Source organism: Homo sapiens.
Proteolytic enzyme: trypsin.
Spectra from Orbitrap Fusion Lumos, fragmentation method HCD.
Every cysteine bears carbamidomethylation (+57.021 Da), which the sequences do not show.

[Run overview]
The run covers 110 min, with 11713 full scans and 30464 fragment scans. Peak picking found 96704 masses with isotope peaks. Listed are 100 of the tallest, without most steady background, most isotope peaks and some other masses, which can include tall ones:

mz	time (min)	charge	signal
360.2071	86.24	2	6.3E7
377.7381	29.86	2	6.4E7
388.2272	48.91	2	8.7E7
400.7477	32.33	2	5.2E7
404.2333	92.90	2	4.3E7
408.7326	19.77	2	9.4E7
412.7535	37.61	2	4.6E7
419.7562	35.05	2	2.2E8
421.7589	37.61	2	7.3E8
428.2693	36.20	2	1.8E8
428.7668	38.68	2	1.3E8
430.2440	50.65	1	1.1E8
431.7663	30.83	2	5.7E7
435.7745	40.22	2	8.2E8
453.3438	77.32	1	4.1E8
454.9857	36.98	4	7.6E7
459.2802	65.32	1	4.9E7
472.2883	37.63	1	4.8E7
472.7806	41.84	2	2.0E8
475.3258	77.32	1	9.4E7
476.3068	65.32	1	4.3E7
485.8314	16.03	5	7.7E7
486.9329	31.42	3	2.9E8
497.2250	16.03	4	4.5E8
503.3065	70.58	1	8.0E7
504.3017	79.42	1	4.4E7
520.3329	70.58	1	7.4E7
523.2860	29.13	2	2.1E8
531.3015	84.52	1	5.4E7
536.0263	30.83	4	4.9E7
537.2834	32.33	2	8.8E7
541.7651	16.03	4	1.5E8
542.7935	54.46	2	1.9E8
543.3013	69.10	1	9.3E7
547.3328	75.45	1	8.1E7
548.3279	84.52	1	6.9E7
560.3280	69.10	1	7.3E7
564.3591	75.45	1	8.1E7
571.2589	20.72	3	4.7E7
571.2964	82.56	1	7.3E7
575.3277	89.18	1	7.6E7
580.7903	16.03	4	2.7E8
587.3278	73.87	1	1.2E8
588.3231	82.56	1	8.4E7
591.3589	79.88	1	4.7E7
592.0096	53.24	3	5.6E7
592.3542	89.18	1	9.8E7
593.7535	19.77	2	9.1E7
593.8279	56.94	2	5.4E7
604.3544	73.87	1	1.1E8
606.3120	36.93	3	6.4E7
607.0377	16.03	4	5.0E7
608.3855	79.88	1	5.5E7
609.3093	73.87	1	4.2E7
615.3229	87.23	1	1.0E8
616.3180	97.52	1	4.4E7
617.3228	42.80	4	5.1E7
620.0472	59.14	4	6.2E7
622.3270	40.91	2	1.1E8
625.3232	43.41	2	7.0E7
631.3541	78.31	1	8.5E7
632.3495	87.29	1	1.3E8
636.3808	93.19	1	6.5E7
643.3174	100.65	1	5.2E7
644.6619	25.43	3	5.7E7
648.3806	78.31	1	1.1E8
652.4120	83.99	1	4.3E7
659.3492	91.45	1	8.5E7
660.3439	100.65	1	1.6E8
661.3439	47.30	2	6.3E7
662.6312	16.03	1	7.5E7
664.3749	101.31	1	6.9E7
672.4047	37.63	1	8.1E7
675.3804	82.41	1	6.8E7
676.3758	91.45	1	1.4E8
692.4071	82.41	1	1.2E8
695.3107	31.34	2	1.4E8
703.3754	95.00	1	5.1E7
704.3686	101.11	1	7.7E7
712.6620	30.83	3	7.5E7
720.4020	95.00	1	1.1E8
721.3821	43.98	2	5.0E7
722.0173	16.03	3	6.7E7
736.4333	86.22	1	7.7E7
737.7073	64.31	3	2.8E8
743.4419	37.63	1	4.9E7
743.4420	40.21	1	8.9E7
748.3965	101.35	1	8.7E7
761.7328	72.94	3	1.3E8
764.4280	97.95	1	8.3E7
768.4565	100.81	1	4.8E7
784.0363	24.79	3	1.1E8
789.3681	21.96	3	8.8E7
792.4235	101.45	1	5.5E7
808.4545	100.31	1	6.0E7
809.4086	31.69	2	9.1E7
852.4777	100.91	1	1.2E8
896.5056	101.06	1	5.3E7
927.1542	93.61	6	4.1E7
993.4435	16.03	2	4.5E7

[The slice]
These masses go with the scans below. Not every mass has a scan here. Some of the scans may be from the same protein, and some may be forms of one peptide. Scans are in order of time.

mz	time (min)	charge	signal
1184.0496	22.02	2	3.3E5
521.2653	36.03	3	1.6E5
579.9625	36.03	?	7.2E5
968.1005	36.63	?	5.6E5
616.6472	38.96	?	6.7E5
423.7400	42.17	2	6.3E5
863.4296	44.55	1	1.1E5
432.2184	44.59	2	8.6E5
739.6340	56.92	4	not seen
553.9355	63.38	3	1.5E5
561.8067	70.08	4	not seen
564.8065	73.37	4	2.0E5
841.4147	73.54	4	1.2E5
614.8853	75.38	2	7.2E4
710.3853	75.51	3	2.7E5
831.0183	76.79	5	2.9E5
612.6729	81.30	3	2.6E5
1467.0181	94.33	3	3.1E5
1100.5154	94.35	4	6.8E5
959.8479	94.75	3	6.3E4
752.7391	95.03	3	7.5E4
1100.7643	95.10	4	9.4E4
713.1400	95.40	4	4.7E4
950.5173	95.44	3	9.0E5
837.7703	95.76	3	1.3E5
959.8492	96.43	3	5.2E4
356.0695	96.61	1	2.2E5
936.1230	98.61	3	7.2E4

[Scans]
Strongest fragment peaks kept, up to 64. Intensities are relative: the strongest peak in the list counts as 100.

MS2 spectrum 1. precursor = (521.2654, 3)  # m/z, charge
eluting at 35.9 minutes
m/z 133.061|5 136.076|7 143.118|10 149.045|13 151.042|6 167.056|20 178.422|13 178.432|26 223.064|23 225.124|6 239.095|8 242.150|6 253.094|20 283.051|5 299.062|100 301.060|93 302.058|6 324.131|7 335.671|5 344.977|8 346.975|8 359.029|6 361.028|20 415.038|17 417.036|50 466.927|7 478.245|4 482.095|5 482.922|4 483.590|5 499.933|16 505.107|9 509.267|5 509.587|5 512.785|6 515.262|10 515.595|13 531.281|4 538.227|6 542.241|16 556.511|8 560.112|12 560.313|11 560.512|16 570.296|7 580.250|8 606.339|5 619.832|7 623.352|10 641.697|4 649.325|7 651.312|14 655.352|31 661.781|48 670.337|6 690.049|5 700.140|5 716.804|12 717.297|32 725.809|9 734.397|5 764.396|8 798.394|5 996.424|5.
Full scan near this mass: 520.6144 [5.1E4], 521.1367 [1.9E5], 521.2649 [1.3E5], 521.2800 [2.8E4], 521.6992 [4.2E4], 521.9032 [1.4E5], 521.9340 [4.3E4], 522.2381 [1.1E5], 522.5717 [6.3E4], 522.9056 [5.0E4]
Ions assigned: 542.241 is y4; 670.337 is y5 +K; 335.671 is y5^2; 798.394 is y6 +Q; 512.785 is y8^2 +LI; 570.296 is y9^2 +D; 619.832 is y10^2 +V; 655.352 is y11^2 +A; 482.922 is y12^3 +H; 253.094 is b2 +DH; 324.131 is b3 +A; 538.227 is b5 +VD; 651.312 is b6 +L; 764.396 is b7 +I; 478.245 is y4-CH4SO; 606.339 is y5-CH4SO; 734.397 is y6-CH4SO; 623.352 is y11-CH4SO^2; 499.933 is precursor-CH4SO^3; 515.262 is precursor-H2O^3; 515.595 is precursor-NH3^3; 136.076 is imm(Y)
Likeliest peptide: DHAVDLIQKGYM[Oxidation]R (99%)
From: Complement C4-B (C4B, P0C0L5) (or a close relative)

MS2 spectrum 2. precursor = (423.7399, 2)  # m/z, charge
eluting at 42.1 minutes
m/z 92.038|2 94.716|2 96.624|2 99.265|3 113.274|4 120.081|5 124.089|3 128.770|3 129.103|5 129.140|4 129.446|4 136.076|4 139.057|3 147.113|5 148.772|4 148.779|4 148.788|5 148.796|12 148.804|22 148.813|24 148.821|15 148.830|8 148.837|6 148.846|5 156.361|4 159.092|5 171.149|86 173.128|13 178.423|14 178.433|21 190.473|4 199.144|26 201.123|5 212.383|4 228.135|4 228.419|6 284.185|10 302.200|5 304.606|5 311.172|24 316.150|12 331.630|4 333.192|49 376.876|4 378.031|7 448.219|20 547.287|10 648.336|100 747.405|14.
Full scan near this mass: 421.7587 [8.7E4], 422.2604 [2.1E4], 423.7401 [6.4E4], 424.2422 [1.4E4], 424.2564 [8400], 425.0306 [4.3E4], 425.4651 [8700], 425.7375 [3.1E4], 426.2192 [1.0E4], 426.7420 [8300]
Ions assigned: 147.113 is y1 +K; 333.192 is y2 +W; 448.219 is y3 +D; 547.287 is y4 +V; 648.336 is y5 +T; 747.405 is y6 +V; 199.144 is b2 +VV; 129.103 is y1-H2O; 171.149 is a2; 173.128 is internal VT-CO; 201.123 is internal VT; 316.150 is internal TVD; 159.092 is imm(W)
Likeliest peptide: VVTVDWK (99%)

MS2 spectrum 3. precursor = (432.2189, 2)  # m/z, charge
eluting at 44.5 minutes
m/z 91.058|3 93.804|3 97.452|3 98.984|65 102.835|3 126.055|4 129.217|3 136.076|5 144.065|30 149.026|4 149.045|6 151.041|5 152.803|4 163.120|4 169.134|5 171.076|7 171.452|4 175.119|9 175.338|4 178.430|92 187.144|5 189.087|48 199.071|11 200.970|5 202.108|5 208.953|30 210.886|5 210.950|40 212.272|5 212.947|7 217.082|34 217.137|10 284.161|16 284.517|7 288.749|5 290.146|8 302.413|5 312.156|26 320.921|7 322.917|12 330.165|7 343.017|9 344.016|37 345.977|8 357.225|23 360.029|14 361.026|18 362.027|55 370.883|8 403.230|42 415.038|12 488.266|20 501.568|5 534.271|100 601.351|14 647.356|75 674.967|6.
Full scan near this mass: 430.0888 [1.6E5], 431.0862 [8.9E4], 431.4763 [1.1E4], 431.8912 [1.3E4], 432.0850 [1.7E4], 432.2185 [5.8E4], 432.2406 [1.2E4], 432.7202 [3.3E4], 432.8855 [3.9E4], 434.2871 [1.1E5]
Ions assigned: 175.119 is y1 +R; 290.146 is y2 +S[Formyl]; 403.230 is y3 +I; 534.271 is y4 +M; 647.356 is y5 +L; 217.082 is b2 +DT; 330.165 is b3 +L; 199.071 is b2-H2O; 312.156 is b3-H2O; 189.087 is a2
Likeliest peptide: DTLMIS[Formyl]R (90%)
From: Immunoglobulin gamma-1 heavy chain (P0DOX5) (or a close relative)

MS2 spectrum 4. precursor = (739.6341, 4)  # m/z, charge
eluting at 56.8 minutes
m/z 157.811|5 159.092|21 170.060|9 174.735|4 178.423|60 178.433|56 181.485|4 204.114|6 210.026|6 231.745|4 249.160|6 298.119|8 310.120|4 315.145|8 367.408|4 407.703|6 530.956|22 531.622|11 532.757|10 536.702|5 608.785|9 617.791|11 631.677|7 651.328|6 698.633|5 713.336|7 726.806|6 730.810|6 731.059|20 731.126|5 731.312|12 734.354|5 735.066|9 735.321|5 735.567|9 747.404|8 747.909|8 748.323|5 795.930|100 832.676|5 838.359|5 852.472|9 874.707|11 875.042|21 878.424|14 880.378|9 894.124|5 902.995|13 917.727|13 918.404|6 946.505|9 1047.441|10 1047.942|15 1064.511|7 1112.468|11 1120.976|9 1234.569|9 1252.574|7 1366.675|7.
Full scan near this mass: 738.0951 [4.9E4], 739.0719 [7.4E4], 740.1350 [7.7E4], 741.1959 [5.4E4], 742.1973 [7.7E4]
Ions assigned: 747.404 is y13^2; 795.930 is y14^2 +P; 530.956 is y14^3; 852.472 is y15^2 +L; 902.995 is y16^2 +T; 946.505 is y17^2 +S; 878.424 is b7; 1064.511 is b8 +W; 532.757 is b8^2; 1234.569 is b10-H2O; 617.791 is b10-H2O^2; 249.160 is a2; 159.092 is imm(W); 747.909 is y13^2 13C
Likeliest peptide: YLDKTEQWSTLPPETKDHAVDLIQK (90%)
From: Complement C4-B (C4B, P0C0L5) (or a close relative)

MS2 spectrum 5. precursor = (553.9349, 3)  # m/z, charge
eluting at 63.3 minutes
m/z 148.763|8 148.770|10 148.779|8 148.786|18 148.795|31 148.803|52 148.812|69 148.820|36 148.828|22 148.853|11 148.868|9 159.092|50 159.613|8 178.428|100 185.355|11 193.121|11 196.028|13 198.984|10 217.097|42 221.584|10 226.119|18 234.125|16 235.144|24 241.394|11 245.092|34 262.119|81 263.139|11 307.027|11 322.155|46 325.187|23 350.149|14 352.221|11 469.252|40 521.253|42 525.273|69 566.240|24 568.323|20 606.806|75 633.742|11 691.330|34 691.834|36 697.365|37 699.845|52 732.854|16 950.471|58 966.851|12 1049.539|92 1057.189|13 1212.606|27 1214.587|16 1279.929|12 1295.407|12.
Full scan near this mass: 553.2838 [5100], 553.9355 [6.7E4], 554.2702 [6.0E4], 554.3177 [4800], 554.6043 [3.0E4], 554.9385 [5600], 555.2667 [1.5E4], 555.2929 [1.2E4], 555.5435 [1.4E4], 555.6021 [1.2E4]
Ions assigned: 469.252 is y4; 568.323 is y5 +V; 697.365 is y6 +E; 950.471 is y9 +D[Dehydrated]GV; 1049.539 is y10 +V; 525.273 is y10^2; 1212.606 is y11 +Y; 606.806 is y11^2; 699.845 is y12^2 +W; 262.119 is b2 +FN; 691.330 is y12-NH3^2; 245.092 is b2-NH3; 234.125 is a2; 235.144 is internal YV-CO; 263.139 is internal YV; 322.155 is internal WY-CO; 350.149 is internal WY; 159.092 is imm(W); 691.834 is y12-NH3^2 13C
Likeliest peptide: FNWYVD[Dehydrated]GVEVHNAK (85%)
From: Immunoglobulin gamma-1 heavy chain (P0DOX5) (or a close relative)

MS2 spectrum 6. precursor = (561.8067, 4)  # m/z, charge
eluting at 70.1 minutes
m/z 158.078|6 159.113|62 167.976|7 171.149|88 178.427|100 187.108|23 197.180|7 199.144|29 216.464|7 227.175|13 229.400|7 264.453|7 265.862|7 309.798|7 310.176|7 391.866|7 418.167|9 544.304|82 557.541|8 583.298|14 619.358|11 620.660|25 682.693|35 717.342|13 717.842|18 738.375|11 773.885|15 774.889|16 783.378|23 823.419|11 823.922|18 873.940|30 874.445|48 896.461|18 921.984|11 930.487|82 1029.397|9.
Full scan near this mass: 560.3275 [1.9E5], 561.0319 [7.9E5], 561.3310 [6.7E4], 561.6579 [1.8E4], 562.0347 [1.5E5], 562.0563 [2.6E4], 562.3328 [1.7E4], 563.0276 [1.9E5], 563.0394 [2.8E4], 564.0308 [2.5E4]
Ions assigned: 310.176 is y2 +YK; 738.375 is y6; 717.342 is y11^2; 773.885 is y12^2 +L; 823.419 is y13^2 +V; 873.940 is y14^2 +T; 930.487 is y15^2 +L; 620.660 is y15^3; 682.693 is y17^3 +SV; 199.144 is b2 +VV; 171.149 is a2; 159.113 is internal VS-CO; 187.108 is internal VS; 717.842 is y11^2 13C; 823.922 is y13^2 13C; 874.445 is y14^2 13C
Likeliest peptide: VVSVLTVLHQDW[Oxidation]LNGKEYK (35%)
From: Immunoglobulin gamma-1 heavy chain (P0DOX5) (or a close relative), if the peptide is right

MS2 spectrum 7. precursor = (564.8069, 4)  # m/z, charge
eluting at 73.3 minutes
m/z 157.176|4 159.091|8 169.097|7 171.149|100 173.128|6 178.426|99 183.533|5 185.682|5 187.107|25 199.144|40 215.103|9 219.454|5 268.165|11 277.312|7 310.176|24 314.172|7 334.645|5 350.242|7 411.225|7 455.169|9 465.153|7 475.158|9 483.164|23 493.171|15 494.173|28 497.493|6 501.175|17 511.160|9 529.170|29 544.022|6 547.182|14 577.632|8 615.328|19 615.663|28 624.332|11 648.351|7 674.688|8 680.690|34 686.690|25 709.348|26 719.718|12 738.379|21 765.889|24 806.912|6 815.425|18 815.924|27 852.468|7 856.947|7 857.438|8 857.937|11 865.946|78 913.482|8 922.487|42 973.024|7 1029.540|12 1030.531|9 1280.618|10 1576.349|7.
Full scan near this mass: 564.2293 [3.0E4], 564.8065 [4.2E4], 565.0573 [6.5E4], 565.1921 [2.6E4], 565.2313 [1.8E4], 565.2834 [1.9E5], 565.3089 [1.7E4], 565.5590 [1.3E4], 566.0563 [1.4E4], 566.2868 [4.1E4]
Ions assigned: 310.176 is y2 +YK; 624.332 is y5 +GKE; 738.379 is y6 +N; 1280.618 is y10; 709.348 is y11^2 +H; 765.889 is y12^2 +L; 815.425 is y13^2 +V; 865.946 is y14^2 +T; 577.632 is y14^3; 922.487 is y15^2 +L; 615.328 is y15^3; 648.351 is y16^3 +V; 1029.540 is y17^2 +S[Formyl]; 686.690 is y17^3; 719.718 is y18^3 +V; 199.144 is b2 +VV; 314.172 is b3 +S[Formyl]; 806.912 is y13-NH3^2; 856.947 is y14-H2O^2; 857.438 is y14-NH3^2; 913.482 is y15-H2O^2; 171.149 is a2; 187.107 is internal VS[Formyl]-CO; 215.103 is internal VS[Formyl]; 159.091 is imm(W); 615.663 is y15^3 13C; 815.924 is y13^2 13C; 857.937 is y14-NH3^2 13C
Likeliest peptide: VVS[Formyl]VLTVLHQDWLNGKEYK (85%)
From: Immunoglobulin gamma-1 heavy chain (P0DOX5) (or a close relative)

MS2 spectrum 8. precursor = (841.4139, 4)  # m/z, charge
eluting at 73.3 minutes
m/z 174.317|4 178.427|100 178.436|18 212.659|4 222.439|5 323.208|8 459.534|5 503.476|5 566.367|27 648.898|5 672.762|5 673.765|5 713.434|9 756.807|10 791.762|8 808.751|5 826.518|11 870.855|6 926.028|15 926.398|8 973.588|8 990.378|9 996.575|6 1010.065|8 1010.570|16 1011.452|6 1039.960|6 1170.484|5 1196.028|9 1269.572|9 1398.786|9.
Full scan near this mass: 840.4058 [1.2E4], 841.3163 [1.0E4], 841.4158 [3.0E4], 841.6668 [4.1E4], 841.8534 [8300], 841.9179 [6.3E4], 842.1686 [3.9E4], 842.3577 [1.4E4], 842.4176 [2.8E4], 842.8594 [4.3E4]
Ions assigned: 566.367 is y5; 713.434 is y6 +F; 826.518 is y7 +L; 973.588 is y8 +F; 1398.786 is y13; 926.028 is y17^2; 1010.065 is y19^2 +PA; 791.762 is y22^3 +PPC; 990.378 is b8; 672.762 is b11^2 +PPC; 756.807 is b13^2 +PA; 926.398 is b16^2 +PEL; 1011.452 is b18^2 +LG; 1039.960 is b19^2 +G; 323.208 is internal PPK; 1010.570 is y19^2 13C
Likeliest peptide: SCDKTHTCPPCPAPELLGGPS[Formyl]VFLFPPKPK (35%)
From: Immunoglobulin gamma-1 heavy chain (P0DOX5) (or a close relative), if the peptide is right

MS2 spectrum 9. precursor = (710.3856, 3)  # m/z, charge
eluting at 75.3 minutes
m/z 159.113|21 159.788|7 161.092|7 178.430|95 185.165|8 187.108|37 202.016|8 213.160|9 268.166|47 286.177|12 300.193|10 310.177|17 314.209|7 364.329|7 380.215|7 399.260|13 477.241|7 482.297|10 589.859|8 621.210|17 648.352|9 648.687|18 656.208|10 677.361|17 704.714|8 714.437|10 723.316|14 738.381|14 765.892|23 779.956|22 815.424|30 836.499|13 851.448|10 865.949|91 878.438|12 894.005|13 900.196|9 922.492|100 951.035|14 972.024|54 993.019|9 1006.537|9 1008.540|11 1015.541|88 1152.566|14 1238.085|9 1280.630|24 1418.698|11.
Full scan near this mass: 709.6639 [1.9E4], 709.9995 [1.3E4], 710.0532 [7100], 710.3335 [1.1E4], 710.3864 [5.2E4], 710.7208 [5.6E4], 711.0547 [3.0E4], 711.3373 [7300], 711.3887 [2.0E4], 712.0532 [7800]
Compared with scan 7, the neutral mass is about 127.06 Da lighter. Recurring here: scan 7's y2, y6, y10, y12^2, y13^2, y14^2, y15^2 and y16^3. Shifted by that mass, divided by the ion's charge: scan 7's b3 to 187.108 (b2 here), y18^3 to 677.361 (y17^3 here).
Ions assigned: 310.177 is y2 +YK; 738.381 is y6; 1152.566 is y9 +DWL; 1280.630 is y10 +Q; 765.892 is y12^2 +LH; 815.424 is y13^2 +V; 865.949 is y14^2 +T; 922.492 is y15^2 +L; 972.024 is y16^2 +V; 648.352 is y16^3; 1015.541 is y17^2 +S; 677.361 is y17^3; 187.108 is b2 +VS; 286.177 is b3 +V; 399.260 is b4 +L; 1006.537 is y17-H2O^2; 268.166 is b3-H2O; 482.297 is b5-H2O; 159.113 is a2; 704.714 is precursor-NH3^3; 185.165 is internal VL-CO; 213.160 is internal VL; 300.193 is internal SVL; 314.209 is internal VLT; 648.687 is y16^3 13C
Likeliest peptide: VSVLTVLHQDWLNGKEYK (99%)
From: Immunoglobulin gamma-1 heavy chain (P0DOX5) (or a close relative)

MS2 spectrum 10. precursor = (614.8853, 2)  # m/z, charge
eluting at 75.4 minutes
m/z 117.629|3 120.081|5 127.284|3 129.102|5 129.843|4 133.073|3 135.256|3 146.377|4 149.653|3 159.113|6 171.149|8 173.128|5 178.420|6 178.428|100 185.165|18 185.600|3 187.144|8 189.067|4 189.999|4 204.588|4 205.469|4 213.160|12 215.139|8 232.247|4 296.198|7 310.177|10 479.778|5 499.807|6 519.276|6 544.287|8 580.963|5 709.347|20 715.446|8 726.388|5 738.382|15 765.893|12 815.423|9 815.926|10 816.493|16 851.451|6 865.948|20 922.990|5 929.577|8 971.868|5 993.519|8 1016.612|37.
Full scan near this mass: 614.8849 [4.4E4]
Ions assigned: 715.446 is y6; 816.493 is y7 +T; 929.577 is y8 +L; 1016.612 is y9 +S; 213.160 is b2 +LV; 499.807 is y9-H2O^2; 185.165 is a2
Likeliest peptide: LVSLTLNLVTR (80%)
From: Polymeric immunoglobulin receptor (PIGR, P01833), if the peptide is right

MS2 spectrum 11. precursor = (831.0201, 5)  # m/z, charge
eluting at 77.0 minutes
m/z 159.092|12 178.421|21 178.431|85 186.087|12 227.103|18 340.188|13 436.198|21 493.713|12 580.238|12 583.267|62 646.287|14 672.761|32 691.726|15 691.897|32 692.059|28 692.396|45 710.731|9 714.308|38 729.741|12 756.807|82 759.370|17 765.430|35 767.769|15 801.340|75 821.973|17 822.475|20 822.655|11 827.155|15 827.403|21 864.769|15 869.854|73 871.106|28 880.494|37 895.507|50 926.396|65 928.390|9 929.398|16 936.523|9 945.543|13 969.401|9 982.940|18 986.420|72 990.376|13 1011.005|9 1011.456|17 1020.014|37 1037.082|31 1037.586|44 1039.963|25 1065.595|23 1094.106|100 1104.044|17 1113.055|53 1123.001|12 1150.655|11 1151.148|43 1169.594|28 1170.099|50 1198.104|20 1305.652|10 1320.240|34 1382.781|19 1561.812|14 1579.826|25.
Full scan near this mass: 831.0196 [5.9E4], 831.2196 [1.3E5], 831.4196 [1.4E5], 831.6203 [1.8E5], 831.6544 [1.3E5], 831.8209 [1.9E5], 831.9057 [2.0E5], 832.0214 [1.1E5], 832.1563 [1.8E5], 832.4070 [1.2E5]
Ions assigned: 1382.781 is y12; 691.897 is y12^2; 765.430 is y13^2 +F; 821.973 is y14^2 +L; 895.507 is y15^2 +F; 1037.082 is y18^2 +PSV; 691.726 is y18^3; 1065.595 is y19^2 +G; 710.731 is y19^3; 1094.106 is y20^2 +G; 729.741 is y20^3; 1150.655 is y21^2 +L; 1320.240 is y24^2 +PEL; 880.494 is y24^3; 936.523 is y26^3 +PA; 990.376 is b8; 672.761 is b11^2 +PPC; 756.807 is b13^2 +PA; 869.854 is b15^2 +PE; 580.238 is b15^3; 926.396 is b16^2 +L; 982.940 is b17^2 +L; 1011.456 is b18^2 +G; 1039.963 is b19^2 +G; 1123.001 is b21-H2O^2; 227.103 is internal PE; 340.188 is internal PEL; 692.059 is y18^3 13C; 692.396 is y18^3 13C2; 822.475 is y14^2 13C; 1037.586 is y18^2 13C
Likeliest peptide: SCDKTHTCPPCPAPELLGGPSVFLFPPKPKDTLMISR (90%)
From: Immunoglobulin gamma-1 heavy chain (P0DOX5) (or a close relative)
Likely co-fragmented peptide: ESGPTTYKVTSTLTIKESDWLGQSMFTCR (4+), giving 436.198 is y3; 583.267 is y4; 714.308 is y5; 801.340 is y6; 929.398 is y7; 986.420 is y8; 1579.826 is b15

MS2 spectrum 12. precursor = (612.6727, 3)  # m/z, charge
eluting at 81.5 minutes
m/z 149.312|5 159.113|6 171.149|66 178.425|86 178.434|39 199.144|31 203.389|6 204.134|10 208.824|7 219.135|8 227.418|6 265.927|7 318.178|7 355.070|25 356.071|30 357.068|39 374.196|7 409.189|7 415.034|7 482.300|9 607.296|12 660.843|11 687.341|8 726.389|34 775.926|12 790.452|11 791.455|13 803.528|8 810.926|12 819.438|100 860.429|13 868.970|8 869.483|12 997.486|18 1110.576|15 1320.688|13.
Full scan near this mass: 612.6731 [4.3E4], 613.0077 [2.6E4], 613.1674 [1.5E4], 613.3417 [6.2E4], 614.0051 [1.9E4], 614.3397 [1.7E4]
Compared with scan 7, the neutral mass is about 420.20 Da lighter. Recurring here: that scan's b2. Shifted by that mass, divided by the ion's charge: that scan's y5 to 204.134 (y2 here), y6 to 318.178 (y3 here), y10 to 860.429 (y7 here), y17^2 to 819.438 (y14^2 here).
Ions assigned: 204.134 is y2 +GK; 318.178 is y3 +N; 860.429 is y7; 997.486 is y8 +H; 1110.576 is y9 +L; 726.389 is y12^2 +LT[Formyl]V; 775.926 is y13^2 +V; 819.438 is y14^2 +S; 868.970 is y15^2 +V; 199.144 is b2 +VV; 1320.688 is y11-H2O; 660.843 is y11-H2O^2; 810.926 is y14-NH3^2; 171.149 is a2
Likeliest peptide: VVSVLT[Formyl]VLHQDWLNGK (85%)
From: Immunoglobulin gamma-1 heavy chain (P0DOX5) (or a close relative)

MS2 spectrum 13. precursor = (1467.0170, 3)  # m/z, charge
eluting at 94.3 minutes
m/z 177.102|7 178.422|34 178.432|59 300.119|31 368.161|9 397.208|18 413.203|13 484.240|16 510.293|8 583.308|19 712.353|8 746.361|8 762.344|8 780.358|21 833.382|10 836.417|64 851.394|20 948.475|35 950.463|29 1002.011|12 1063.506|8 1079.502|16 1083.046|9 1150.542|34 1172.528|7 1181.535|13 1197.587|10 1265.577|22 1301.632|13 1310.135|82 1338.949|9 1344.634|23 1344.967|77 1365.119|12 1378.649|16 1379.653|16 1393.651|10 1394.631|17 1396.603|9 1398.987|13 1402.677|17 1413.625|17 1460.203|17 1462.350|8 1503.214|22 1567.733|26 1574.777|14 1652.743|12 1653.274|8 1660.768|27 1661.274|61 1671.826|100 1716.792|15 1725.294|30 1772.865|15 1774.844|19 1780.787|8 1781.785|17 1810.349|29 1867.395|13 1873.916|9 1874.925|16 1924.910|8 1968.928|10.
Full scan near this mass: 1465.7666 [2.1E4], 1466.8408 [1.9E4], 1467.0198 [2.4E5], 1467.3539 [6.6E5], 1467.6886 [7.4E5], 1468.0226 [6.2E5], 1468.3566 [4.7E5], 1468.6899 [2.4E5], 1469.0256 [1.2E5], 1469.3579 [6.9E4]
Ions assigned: 397.208 is y3 +YSK; 510.293 is y4 +L; 948.475 is y8; 1063.506 is y9 +D; 1150.542 is y10 +S; 1378.649 is y12 +LD; 1574.777 is y14 +PV; 1671.826 is y15 +P; 836.417 is y15^2; 1772.865 is y16 +T; 1873.916 is y17 +T; 1083.046 is y19^2 +YK; 1310.135 is y23^2; 1402.677 is y25^2 +GQ; 1503.214 is y27^2 +SN; 1660.768 is y29^2 +WE; 1725.294 is y30^2 +E; 1774.844 is y31^2 +V; 1810.349 is y32^2 +A; 1344.634 is y36^3; 1398.987 is y37^3 +Y; 368.161 is b3 +GFY; 780.358 is b7; 851.394 is b8 +A; 950.463 is b9 +V; 1079.502 is b10 +E; 1265.577 is b11 +W; 1394.631 is b12 +E; 1780.787 is b16; 1567.733 is b28^2; 1301.632 is y23-NH3^2; 1716.792 is y30-NH3^2; 762.344 is b7-H2O; 833.382 is b8-H2O; 177.102 is a2; 300.119 is internal PSD; 413.203 is internal PSDI; 484.240 is internal PSDIA; 583.308 is internal PSDIAV; 1344.967 is y36^3 13C; 1379.653 is y12 13C; 1661.274 is y29^2 13C; 1874.925 is y17 13C
Likeliest peptide: GFYPSDIAVEWESNGQPENNYKTTPPVLDSDGSFFLYSK (99%)
From: Immunoglobulin gamma-1 heavy chain (P0DOX5) (or a close relative)

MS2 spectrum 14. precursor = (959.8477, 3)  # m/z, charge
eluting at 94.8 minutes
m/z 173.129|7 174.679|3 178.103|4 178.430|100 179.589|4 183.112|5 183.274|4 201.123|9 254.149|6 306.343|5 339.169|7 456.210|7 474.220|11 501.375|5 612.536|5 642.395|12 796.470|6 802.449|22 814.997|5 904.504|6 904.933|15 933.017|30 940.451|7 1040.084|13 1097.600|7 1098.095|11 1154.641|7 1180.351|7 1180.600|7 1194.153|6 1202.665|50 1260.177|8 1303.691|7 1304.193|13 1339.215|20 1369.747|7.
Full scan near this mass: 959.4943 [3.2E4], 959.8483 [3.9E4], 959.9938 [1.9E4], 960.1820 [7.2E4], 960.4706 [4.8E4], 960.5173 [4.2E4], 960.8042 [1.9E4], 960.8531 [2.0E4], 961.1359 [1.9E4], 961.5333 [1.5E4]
Ions assigned: 796.470 is y16^2; 904.504 is y18^2 +SE; 933.017 is y19^2 +G; 1040.084 is y21^2 +TL; 1097.600 is y22^2 +D; 1202.665 is y24^2 +PL; 1260.177 is y25^2 +D; 1339.215 is y27^2 +AS; 201.123 is b2 +VT; 474.220 is b5 +ASD; 1303.691 is b27^2; 1194.153 is y24-NH3^2; 183.112 is b2-H2O; 254.149 is b3-H2O; 456.210 is b5-H2O; 173.129 is a2; 1098.095 is y22^2 13C; 1304.193 is b27^2 13C
Likeliest peptide: VTASDPLDTLGSEGALSPGGVAS[Formyl]LLRLPR (15%) or VTASDPLDTLGSEGALS[Formyl]PGGVASLLRLPR (15%)
From: Complement C4-B (C4B, P0C0L5) (or a close relative), if the peptide is right

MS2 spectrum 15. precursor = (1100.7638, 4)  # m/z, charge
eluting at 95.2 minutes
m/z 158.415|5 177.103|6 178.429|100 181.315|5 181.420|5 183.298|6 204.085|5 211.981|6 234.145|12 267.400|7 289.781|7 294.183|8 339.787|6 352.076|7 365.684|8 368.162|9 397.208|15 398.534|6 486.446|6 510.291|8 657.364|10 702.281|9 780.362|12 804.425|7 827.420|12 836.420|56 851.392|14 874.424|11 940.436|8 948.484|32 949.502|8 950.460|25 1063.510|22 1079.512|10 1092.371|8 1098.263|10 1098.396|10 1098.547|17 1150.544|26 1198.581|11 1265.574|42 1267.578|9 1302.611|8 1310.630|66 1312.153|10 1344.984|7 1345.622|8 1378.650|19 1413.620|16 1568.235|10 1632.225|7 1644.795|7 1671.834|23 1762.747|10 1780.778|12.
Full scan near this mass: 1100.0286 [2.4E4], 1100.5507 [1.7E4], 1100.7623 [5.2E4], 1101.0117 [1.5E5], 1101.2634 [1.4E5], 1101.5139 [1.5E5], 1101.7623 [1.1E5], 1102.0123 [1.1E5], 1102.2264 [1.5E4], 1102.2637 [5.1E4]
Ions assigned: 234.145 is y2 +SK; 397.208 is y3 +Y; 510.291 is y4 +L; 657.364 is y5 +F; 804.425 is y6 +F; 948.484 is y8 +GS; 1063.510 is y9 +D; 1150.544 is y10 +S; 1378.650 is y12 +LD; 1671.834 is y15 +PPV; 836.420 is y15^2; 1310.630 is y23^2; 1344.984 is y36^3; 368.162 is b3 +GFY; 780.362 is b7; 851.392 is b8 +A; 950.460 is b9 +V; 1079.512 is b10 +E; 1265.574 is b11 +W; 1780.778 is b16; 1413.620 is b25^2; 1568.235 is b28^2 +PVL; 874.424 is y7-NH3; 827.420 is y15-H2O^2; 1762.747 is b16-H2O; 177.103 is a2; 294.183 is internal PPV
Likeliest peptide: GFYPSDIAVEWESNGQPEN[Deamidated]NYKTTPPVLDSDGSFFLYSK (45%) or GFYPSDIAVEWESNGQPENN[Deamidated]YKTTPPVLDSDGSFFLYSK (45%)
From: Immunoglobulin gamma-1 heavy chain (P0DOX5) (or a close relative)

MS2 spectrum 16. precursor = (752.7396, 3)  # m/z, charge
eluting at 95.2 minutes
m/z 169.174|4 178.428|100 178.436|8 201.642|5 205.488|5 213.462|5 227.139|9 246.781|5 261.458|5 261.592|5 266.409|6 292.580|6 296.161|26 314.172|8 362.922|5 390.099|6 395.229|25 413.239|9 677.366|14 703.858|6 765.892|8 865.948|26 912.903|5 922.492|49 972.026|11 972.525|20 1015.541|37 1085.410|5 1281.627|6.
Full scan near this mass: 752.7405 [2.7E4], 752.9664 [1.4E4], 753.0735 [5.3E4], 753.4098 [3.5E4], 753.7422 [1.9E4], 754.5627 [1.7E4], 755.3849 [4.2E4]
Ions assigned: 765.892 is y12^2; 865.948 is y14^2 +TV; 922.492 is y15^2 +L; 972.026 is y16^2 +V; 1015.541 is y17^2 +S; 677.366 is y17^3; 227.139 is b2 +[Formyl]-VV; 314.172 is b3 +S; 413.239 is b4 +V; 296.161 is b3-H2O; 395.229 is b4-H2O; 972.525 is y16^2 13C
Likeliest peptide: [Formyl]-VVSVLTVLHQDWLNGKEYK (35%)
From: Immunoglobulin gamma-1 heavy chain (P0DOX5) (or a close relative), if the peptide is right

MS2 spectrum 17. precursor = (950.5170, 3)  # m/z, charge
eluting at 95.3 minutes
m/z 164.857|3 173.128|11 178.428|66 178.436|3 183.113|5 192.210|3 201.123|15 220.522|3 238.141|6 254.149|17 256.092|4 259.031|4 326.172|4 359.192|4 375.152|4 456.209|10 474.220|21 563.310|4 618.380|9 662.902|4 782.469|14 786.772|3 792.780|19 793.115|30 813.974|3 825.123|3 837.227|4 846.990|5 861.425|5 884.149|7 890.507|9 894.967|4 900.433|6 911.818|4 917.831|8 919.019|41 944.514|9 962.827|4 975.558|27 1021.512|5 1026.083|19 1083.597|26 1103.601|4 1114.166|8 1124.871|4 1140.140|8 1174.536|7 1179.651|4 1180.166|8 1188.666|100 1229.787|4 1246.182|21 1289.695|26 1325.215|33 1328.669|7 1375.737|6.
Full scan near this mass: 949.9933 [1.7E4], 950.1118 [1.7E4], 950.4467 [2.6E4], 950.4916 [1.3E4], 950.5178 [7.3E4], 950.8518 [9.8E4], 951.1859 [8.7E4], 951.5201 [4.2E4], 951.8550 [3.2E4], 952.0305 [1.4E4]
Ions assigned: 618.380 is y12^2; 782.469 is y16^2; 846.990 is y17^2 +E; 890.507 is y18^2 +S; 919.019 is y19^2 +G; 975.558 is y20^2 +L; 1026.083 is y21^2 +T; 1083.597 is y22^2 +D; 1140.140 is y23^2 +L; 1188.666 is y24^2 +P; 1246.182 is y25^2 +D; 1325.215 is y27^2 +AS; 1375.737 is y28^2 +T; 201.123 is b2 +VT; 359.192 is b4 +AS; 474.220 is b5 +D; 900.433 is b9; 1289.695 is b27^2; 1179.651 is y24-H2O^2; 183.113 is b2-H2O; 254.149 is b3-H2O; 456.209 is b5-H2O; 173.128 is a2; 944.514 is precursor-H2O^3; 326.172 is internal DPL; 375.152 is internal TASD
Likeliest peptide: VTASDPLDTLGSEGALSPGGVASLLRLPR (99%)
From: Complement C4-B (C4B, P0C0L5) (or a close relative)

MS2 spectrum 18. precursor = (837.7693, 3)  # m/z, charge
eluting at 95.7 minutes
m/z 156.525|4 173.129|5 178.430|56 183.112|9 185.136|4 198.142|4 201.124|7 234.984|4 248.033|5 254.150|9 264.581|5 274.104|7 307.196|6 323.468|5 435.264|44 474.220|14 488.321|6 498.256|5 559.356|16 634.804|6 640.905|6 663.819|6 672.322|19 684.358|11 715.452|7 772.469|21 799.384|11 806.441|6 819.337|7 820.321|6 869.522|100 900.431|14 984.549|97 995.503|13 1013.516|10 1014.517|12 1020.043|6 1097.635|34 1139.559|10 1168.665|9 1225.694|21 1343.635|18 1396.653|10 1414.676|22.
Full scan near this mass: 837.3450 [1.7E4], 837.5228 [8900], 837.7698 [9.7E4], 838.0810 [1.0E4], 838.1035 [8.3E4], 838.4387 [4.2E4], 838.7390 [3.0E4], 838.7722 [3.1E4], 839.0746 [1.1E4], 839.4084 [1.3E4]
Relative to scan 17, this peptide measures about 338.24 Da lighter. The peaks in common include scan 17's b2, b5 and b9. Moved by the same mass, divided by the ion's charge: scan 17's y20^2 to 806.441 (y17^2 here).
Ions assigned: 488.321 is y4; 559.356 is y5 +A; 715.452 is y7 +GV; 772.469 is y8 +G; 869.522 is y9 +P; 435.264 is y9^2; 984.549 is y10 +S[Formyl]; 1097.635 is y11 +L; 1168.665 is y12 +A; 1225.694 is y13 +G; 806.441 is y17^2; 201.124 is b2 +VT; 474.220 is b5 +ASD; 684.358 is b7 +PL; 799.384 is b8 +D; 900.431 is b9 +T; 1013.516 is b10 +L; 1343.635 is b14; 1414.676 is b15 +A; 183.112 is b2-H2O; 254.150 is b3-H2O; 995.503 is b10-H2O; 1139.559 is b12-H2O; 1396.653 is b15-H2O; 173.129 is a2; 274.104 is internal ASD; 1014.517 is b10 13C
Likeliest peptide: VTASDPLDTLGSEGALS[Formyl]PGGVASLLR (90%)
From: Complement C4-B (C4B, P0C0L5) (or a close relative)

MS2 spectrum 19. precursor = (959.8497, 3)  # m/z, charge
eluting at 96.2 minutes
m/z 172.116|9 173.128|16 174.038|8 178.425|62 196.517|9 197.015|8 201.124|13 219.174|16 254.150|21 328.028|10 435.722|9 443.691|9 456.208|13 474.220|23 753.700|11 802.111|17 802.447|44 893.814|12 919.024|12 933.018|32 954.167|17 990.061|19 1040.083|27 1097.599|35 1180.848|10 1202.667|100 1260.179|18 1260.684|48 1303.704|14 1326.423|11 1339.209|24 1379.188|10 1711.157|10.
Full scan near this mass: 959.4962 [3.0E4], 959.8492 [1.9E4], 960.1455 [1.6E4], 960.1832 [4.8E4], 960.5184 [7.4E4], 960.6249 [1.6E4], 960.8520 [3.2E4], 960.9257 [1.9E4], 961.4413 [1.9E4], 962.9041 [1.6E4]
Ions assigned: 933.018 is y19^2; 1040.083 is y21^2 +TL; 1097.599 is y22^2 +D; 1202.667 is y24^2 +PL; 1260.179 is y25^2 +D; 1339.209 is y27^2 +AS; 201.124 is b2 +VT; 474.220 is b5 +ASD; 254.150 is b3-H2O; 456.208 is b5-H2O; 173.128 is a2; 954.167 is precursor-NH3^3; 1260.684 is y25^2 13C
Likeliest peptide: VTASDPLDTLGS[Formyl]EGALSPGGVASLLRLPR (10%) or VTASDPLDTLGSEGALSPGGVAS[Formyl]LLRLPR (10%) or VTASDPLDTLGSEGALS[Formyl]PGGVASLLRLPR (10%)
From: Complement C4-B (C4B, P0C0L5) (or a close relative), if the peptide is right

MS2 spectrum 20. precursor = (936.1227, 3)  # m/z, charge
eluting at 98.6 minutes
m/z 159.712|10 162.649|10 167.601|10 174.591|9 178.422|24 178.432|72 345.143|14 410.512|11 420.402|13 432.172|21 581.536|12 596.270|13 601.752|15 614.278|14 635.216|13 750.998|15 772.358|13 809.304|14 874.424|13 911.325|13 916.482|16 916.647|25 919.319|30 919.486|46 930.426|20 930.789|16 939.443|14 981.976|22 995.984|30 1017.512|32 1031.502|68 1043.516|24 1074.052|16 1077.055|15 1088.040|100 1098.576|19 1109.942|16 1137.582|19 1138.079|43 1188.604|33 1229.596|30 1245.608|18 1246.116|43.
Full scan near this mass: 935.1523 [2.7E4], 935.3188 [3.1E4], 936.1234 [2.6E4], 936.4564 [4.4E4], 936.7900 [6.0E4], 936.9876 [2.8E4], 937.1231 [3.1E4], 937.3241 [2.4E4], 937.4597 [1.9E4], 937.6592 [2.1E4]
Ions assigned: 772.358 is y6; 930.426 is y8 +AS; 1043.516 is y9 +I; 1229.596 is y10 +W; 939.443 is y16^2; 995.984 is y17^2 +L; 1031.502 is y18^2 +A; 1088.040 is y19^2 +I; 1137.582 is y20^2 +V; 1245.608 is y22^2 +DT; 432.172 is b4; 614.278 is b6-H2O; 345.143 is internal TQD; 1138.079 is y20^2 13C; 1246.116 is y22^2 13C
Likeliest peptide: STQDTVIALDALS[Formyl]AYWIASHTTEER (35%)
From: Complement C4-B (C4B, P0C0L5) (or a close relative), if the peptide is right

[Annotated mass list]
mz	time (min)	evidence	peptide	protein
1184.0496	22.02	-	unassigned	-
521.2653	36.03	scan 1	DHAVDLIQKGYM[Oxidation]R	C4B (or a close relative)
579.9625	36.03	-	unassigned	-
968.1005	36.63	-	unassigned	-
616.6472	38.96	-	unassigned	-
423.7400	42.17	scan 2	VVTVDWK	-
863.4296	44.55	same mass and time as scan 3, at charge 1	DTLMIS[Formyl]R	Immunoglobulin gamma-1 heavy chain (P0DOX5) (or a close relative)
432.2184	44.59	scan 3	DTLMIS[Formyl]R	Immunoglobulin gamma-1 heavy chain (P0DOX5) (or a close relative)
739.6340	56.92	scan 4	YLDKTEQWSTLPPETKDHAVDLIQK	C4B (or a close relative)
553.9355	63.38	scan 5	FNWYVD[Dehydrated]GVEVHNAK	Immunoglobulin gamma-1 heavy chain (P0DOX5) (or a close relative)
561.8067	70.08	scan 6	VVSVLTVLHQDW[Oxidation]LNGKEYK (only a guess)	Immunoglobulin gamma-1 heavy chain (P0DOX5) (or a close relative), if the peptide is right
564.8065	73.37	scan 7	VVS[Formyl]VLTVLHQDWLNGKEYK	Immunoglobulin gamma-1 heavy chain (P0DOX5) (or a close relative)
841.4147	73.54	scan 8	SCDKTHTCPPCPAPELLGGPS[Formyl]VFLFPPKPK (only a guess)	Immunoglobulin gamma-1 heavy chain (P0DOX5) (or a close relative), if the peptide is right
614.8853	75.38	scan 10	LVSLTLNLVTR (uncertain)	PIGR, if the peptide is right
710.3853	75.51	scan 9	VSVLTVLHQDWLNGKEYK	Immunoglobulin gamma-1 heavy chain (P0DOX5) (or a close relative)
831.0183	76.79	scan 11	SCDKTHTCPPCPAPELLGGPSVFLFPPKPKDTLMISR	Immunoglobulin gamma-1 heavy chain (P0DOX5) (or a close relative)
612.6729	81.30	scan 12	VVSVLT[Formyl]VLHQDWLNGK	Immunoglobulin gamma-1 heavy chain (P0DOX5) (or a close relative)
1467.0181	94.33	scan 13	GFYPSDIAVEWESNGQPENNYKTTPPVLDSDGSFFLYSK	Immunoglobulin gamma-1 heavy chain (P0DOX5) (or a close relative)
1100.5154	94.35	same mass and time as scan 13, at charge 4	GFYPSDIAVEWESNGQPENNYKTTPPVLDSDGSFFLYSK	Immunoglobulin gamma-1 heavy chain (P0DOX5) (or a close relative)
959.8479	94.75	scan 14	VTASDPLDTLGSEGALSPGGVAS[Formyl]LLRLPR (only a guess)	C4B (or a close relative), if the peptide is right
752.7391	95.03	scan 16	[Formyl]-VVSVLTVLHQDWLNGKEYK (only a guess)	Immunoglobulin gamma-1 heavy chain (P0DOX5) (or a close relative), if the peptide is right
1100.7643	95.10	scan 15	GFYPSDIAVEWESNGQPEN[Deamidated]NYKTTPPVLDSDGSFFLYSK (site uncertain)	Immunoglobulin gamma-1 heavy chain (P0DOX5) (or a close relative)
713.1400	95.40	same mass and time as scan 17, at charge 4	VTASDPLDTLGSEGALSPGGVASLLRLPR	C4B (or a close relative)
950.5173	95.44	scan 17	VTASDPLDTLGSEGALSPGGVASLLRLPR	C4B (or a close relative)
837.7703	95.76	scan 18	VTASDPLDTLGSEGALS[Formyl]PGGVASLLR	C4B (or a close relative)
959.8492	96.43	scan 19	VTASDPLDTLGS[Formyl]EGALSPGGVASLLRLPR (only a guess)	C4B (or a close relative), if the peptide is right
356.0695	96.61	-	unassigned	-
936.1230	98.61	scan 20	STQDTVIALDALS[Formyl]AYWIASHTTEER (only a guess)	C4B (or a close relative), if the peptide is right

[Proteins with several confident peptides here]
- Scans 1, 4, 17 and 18: 4 peptides of Complement C4-B (C4B, P0C0L5). These scans cover residues 980-1008 and 1027-1055 of its 1744 residues. Each could also come from a close relative. Scans 14, 19 and 20 may belong here too.
- Scans 3, 5, 7, 9, 11, 12, 13 and 15: 7 peptides of Immunoglobulin gamma-1 heavy chain (P0DOX5). These scans cover residues 221-257, 277-290, 304-322 and 373-411 of its 449 residues. Each could also come from a close relative. Scans 6, 8 and 16 may belong here too.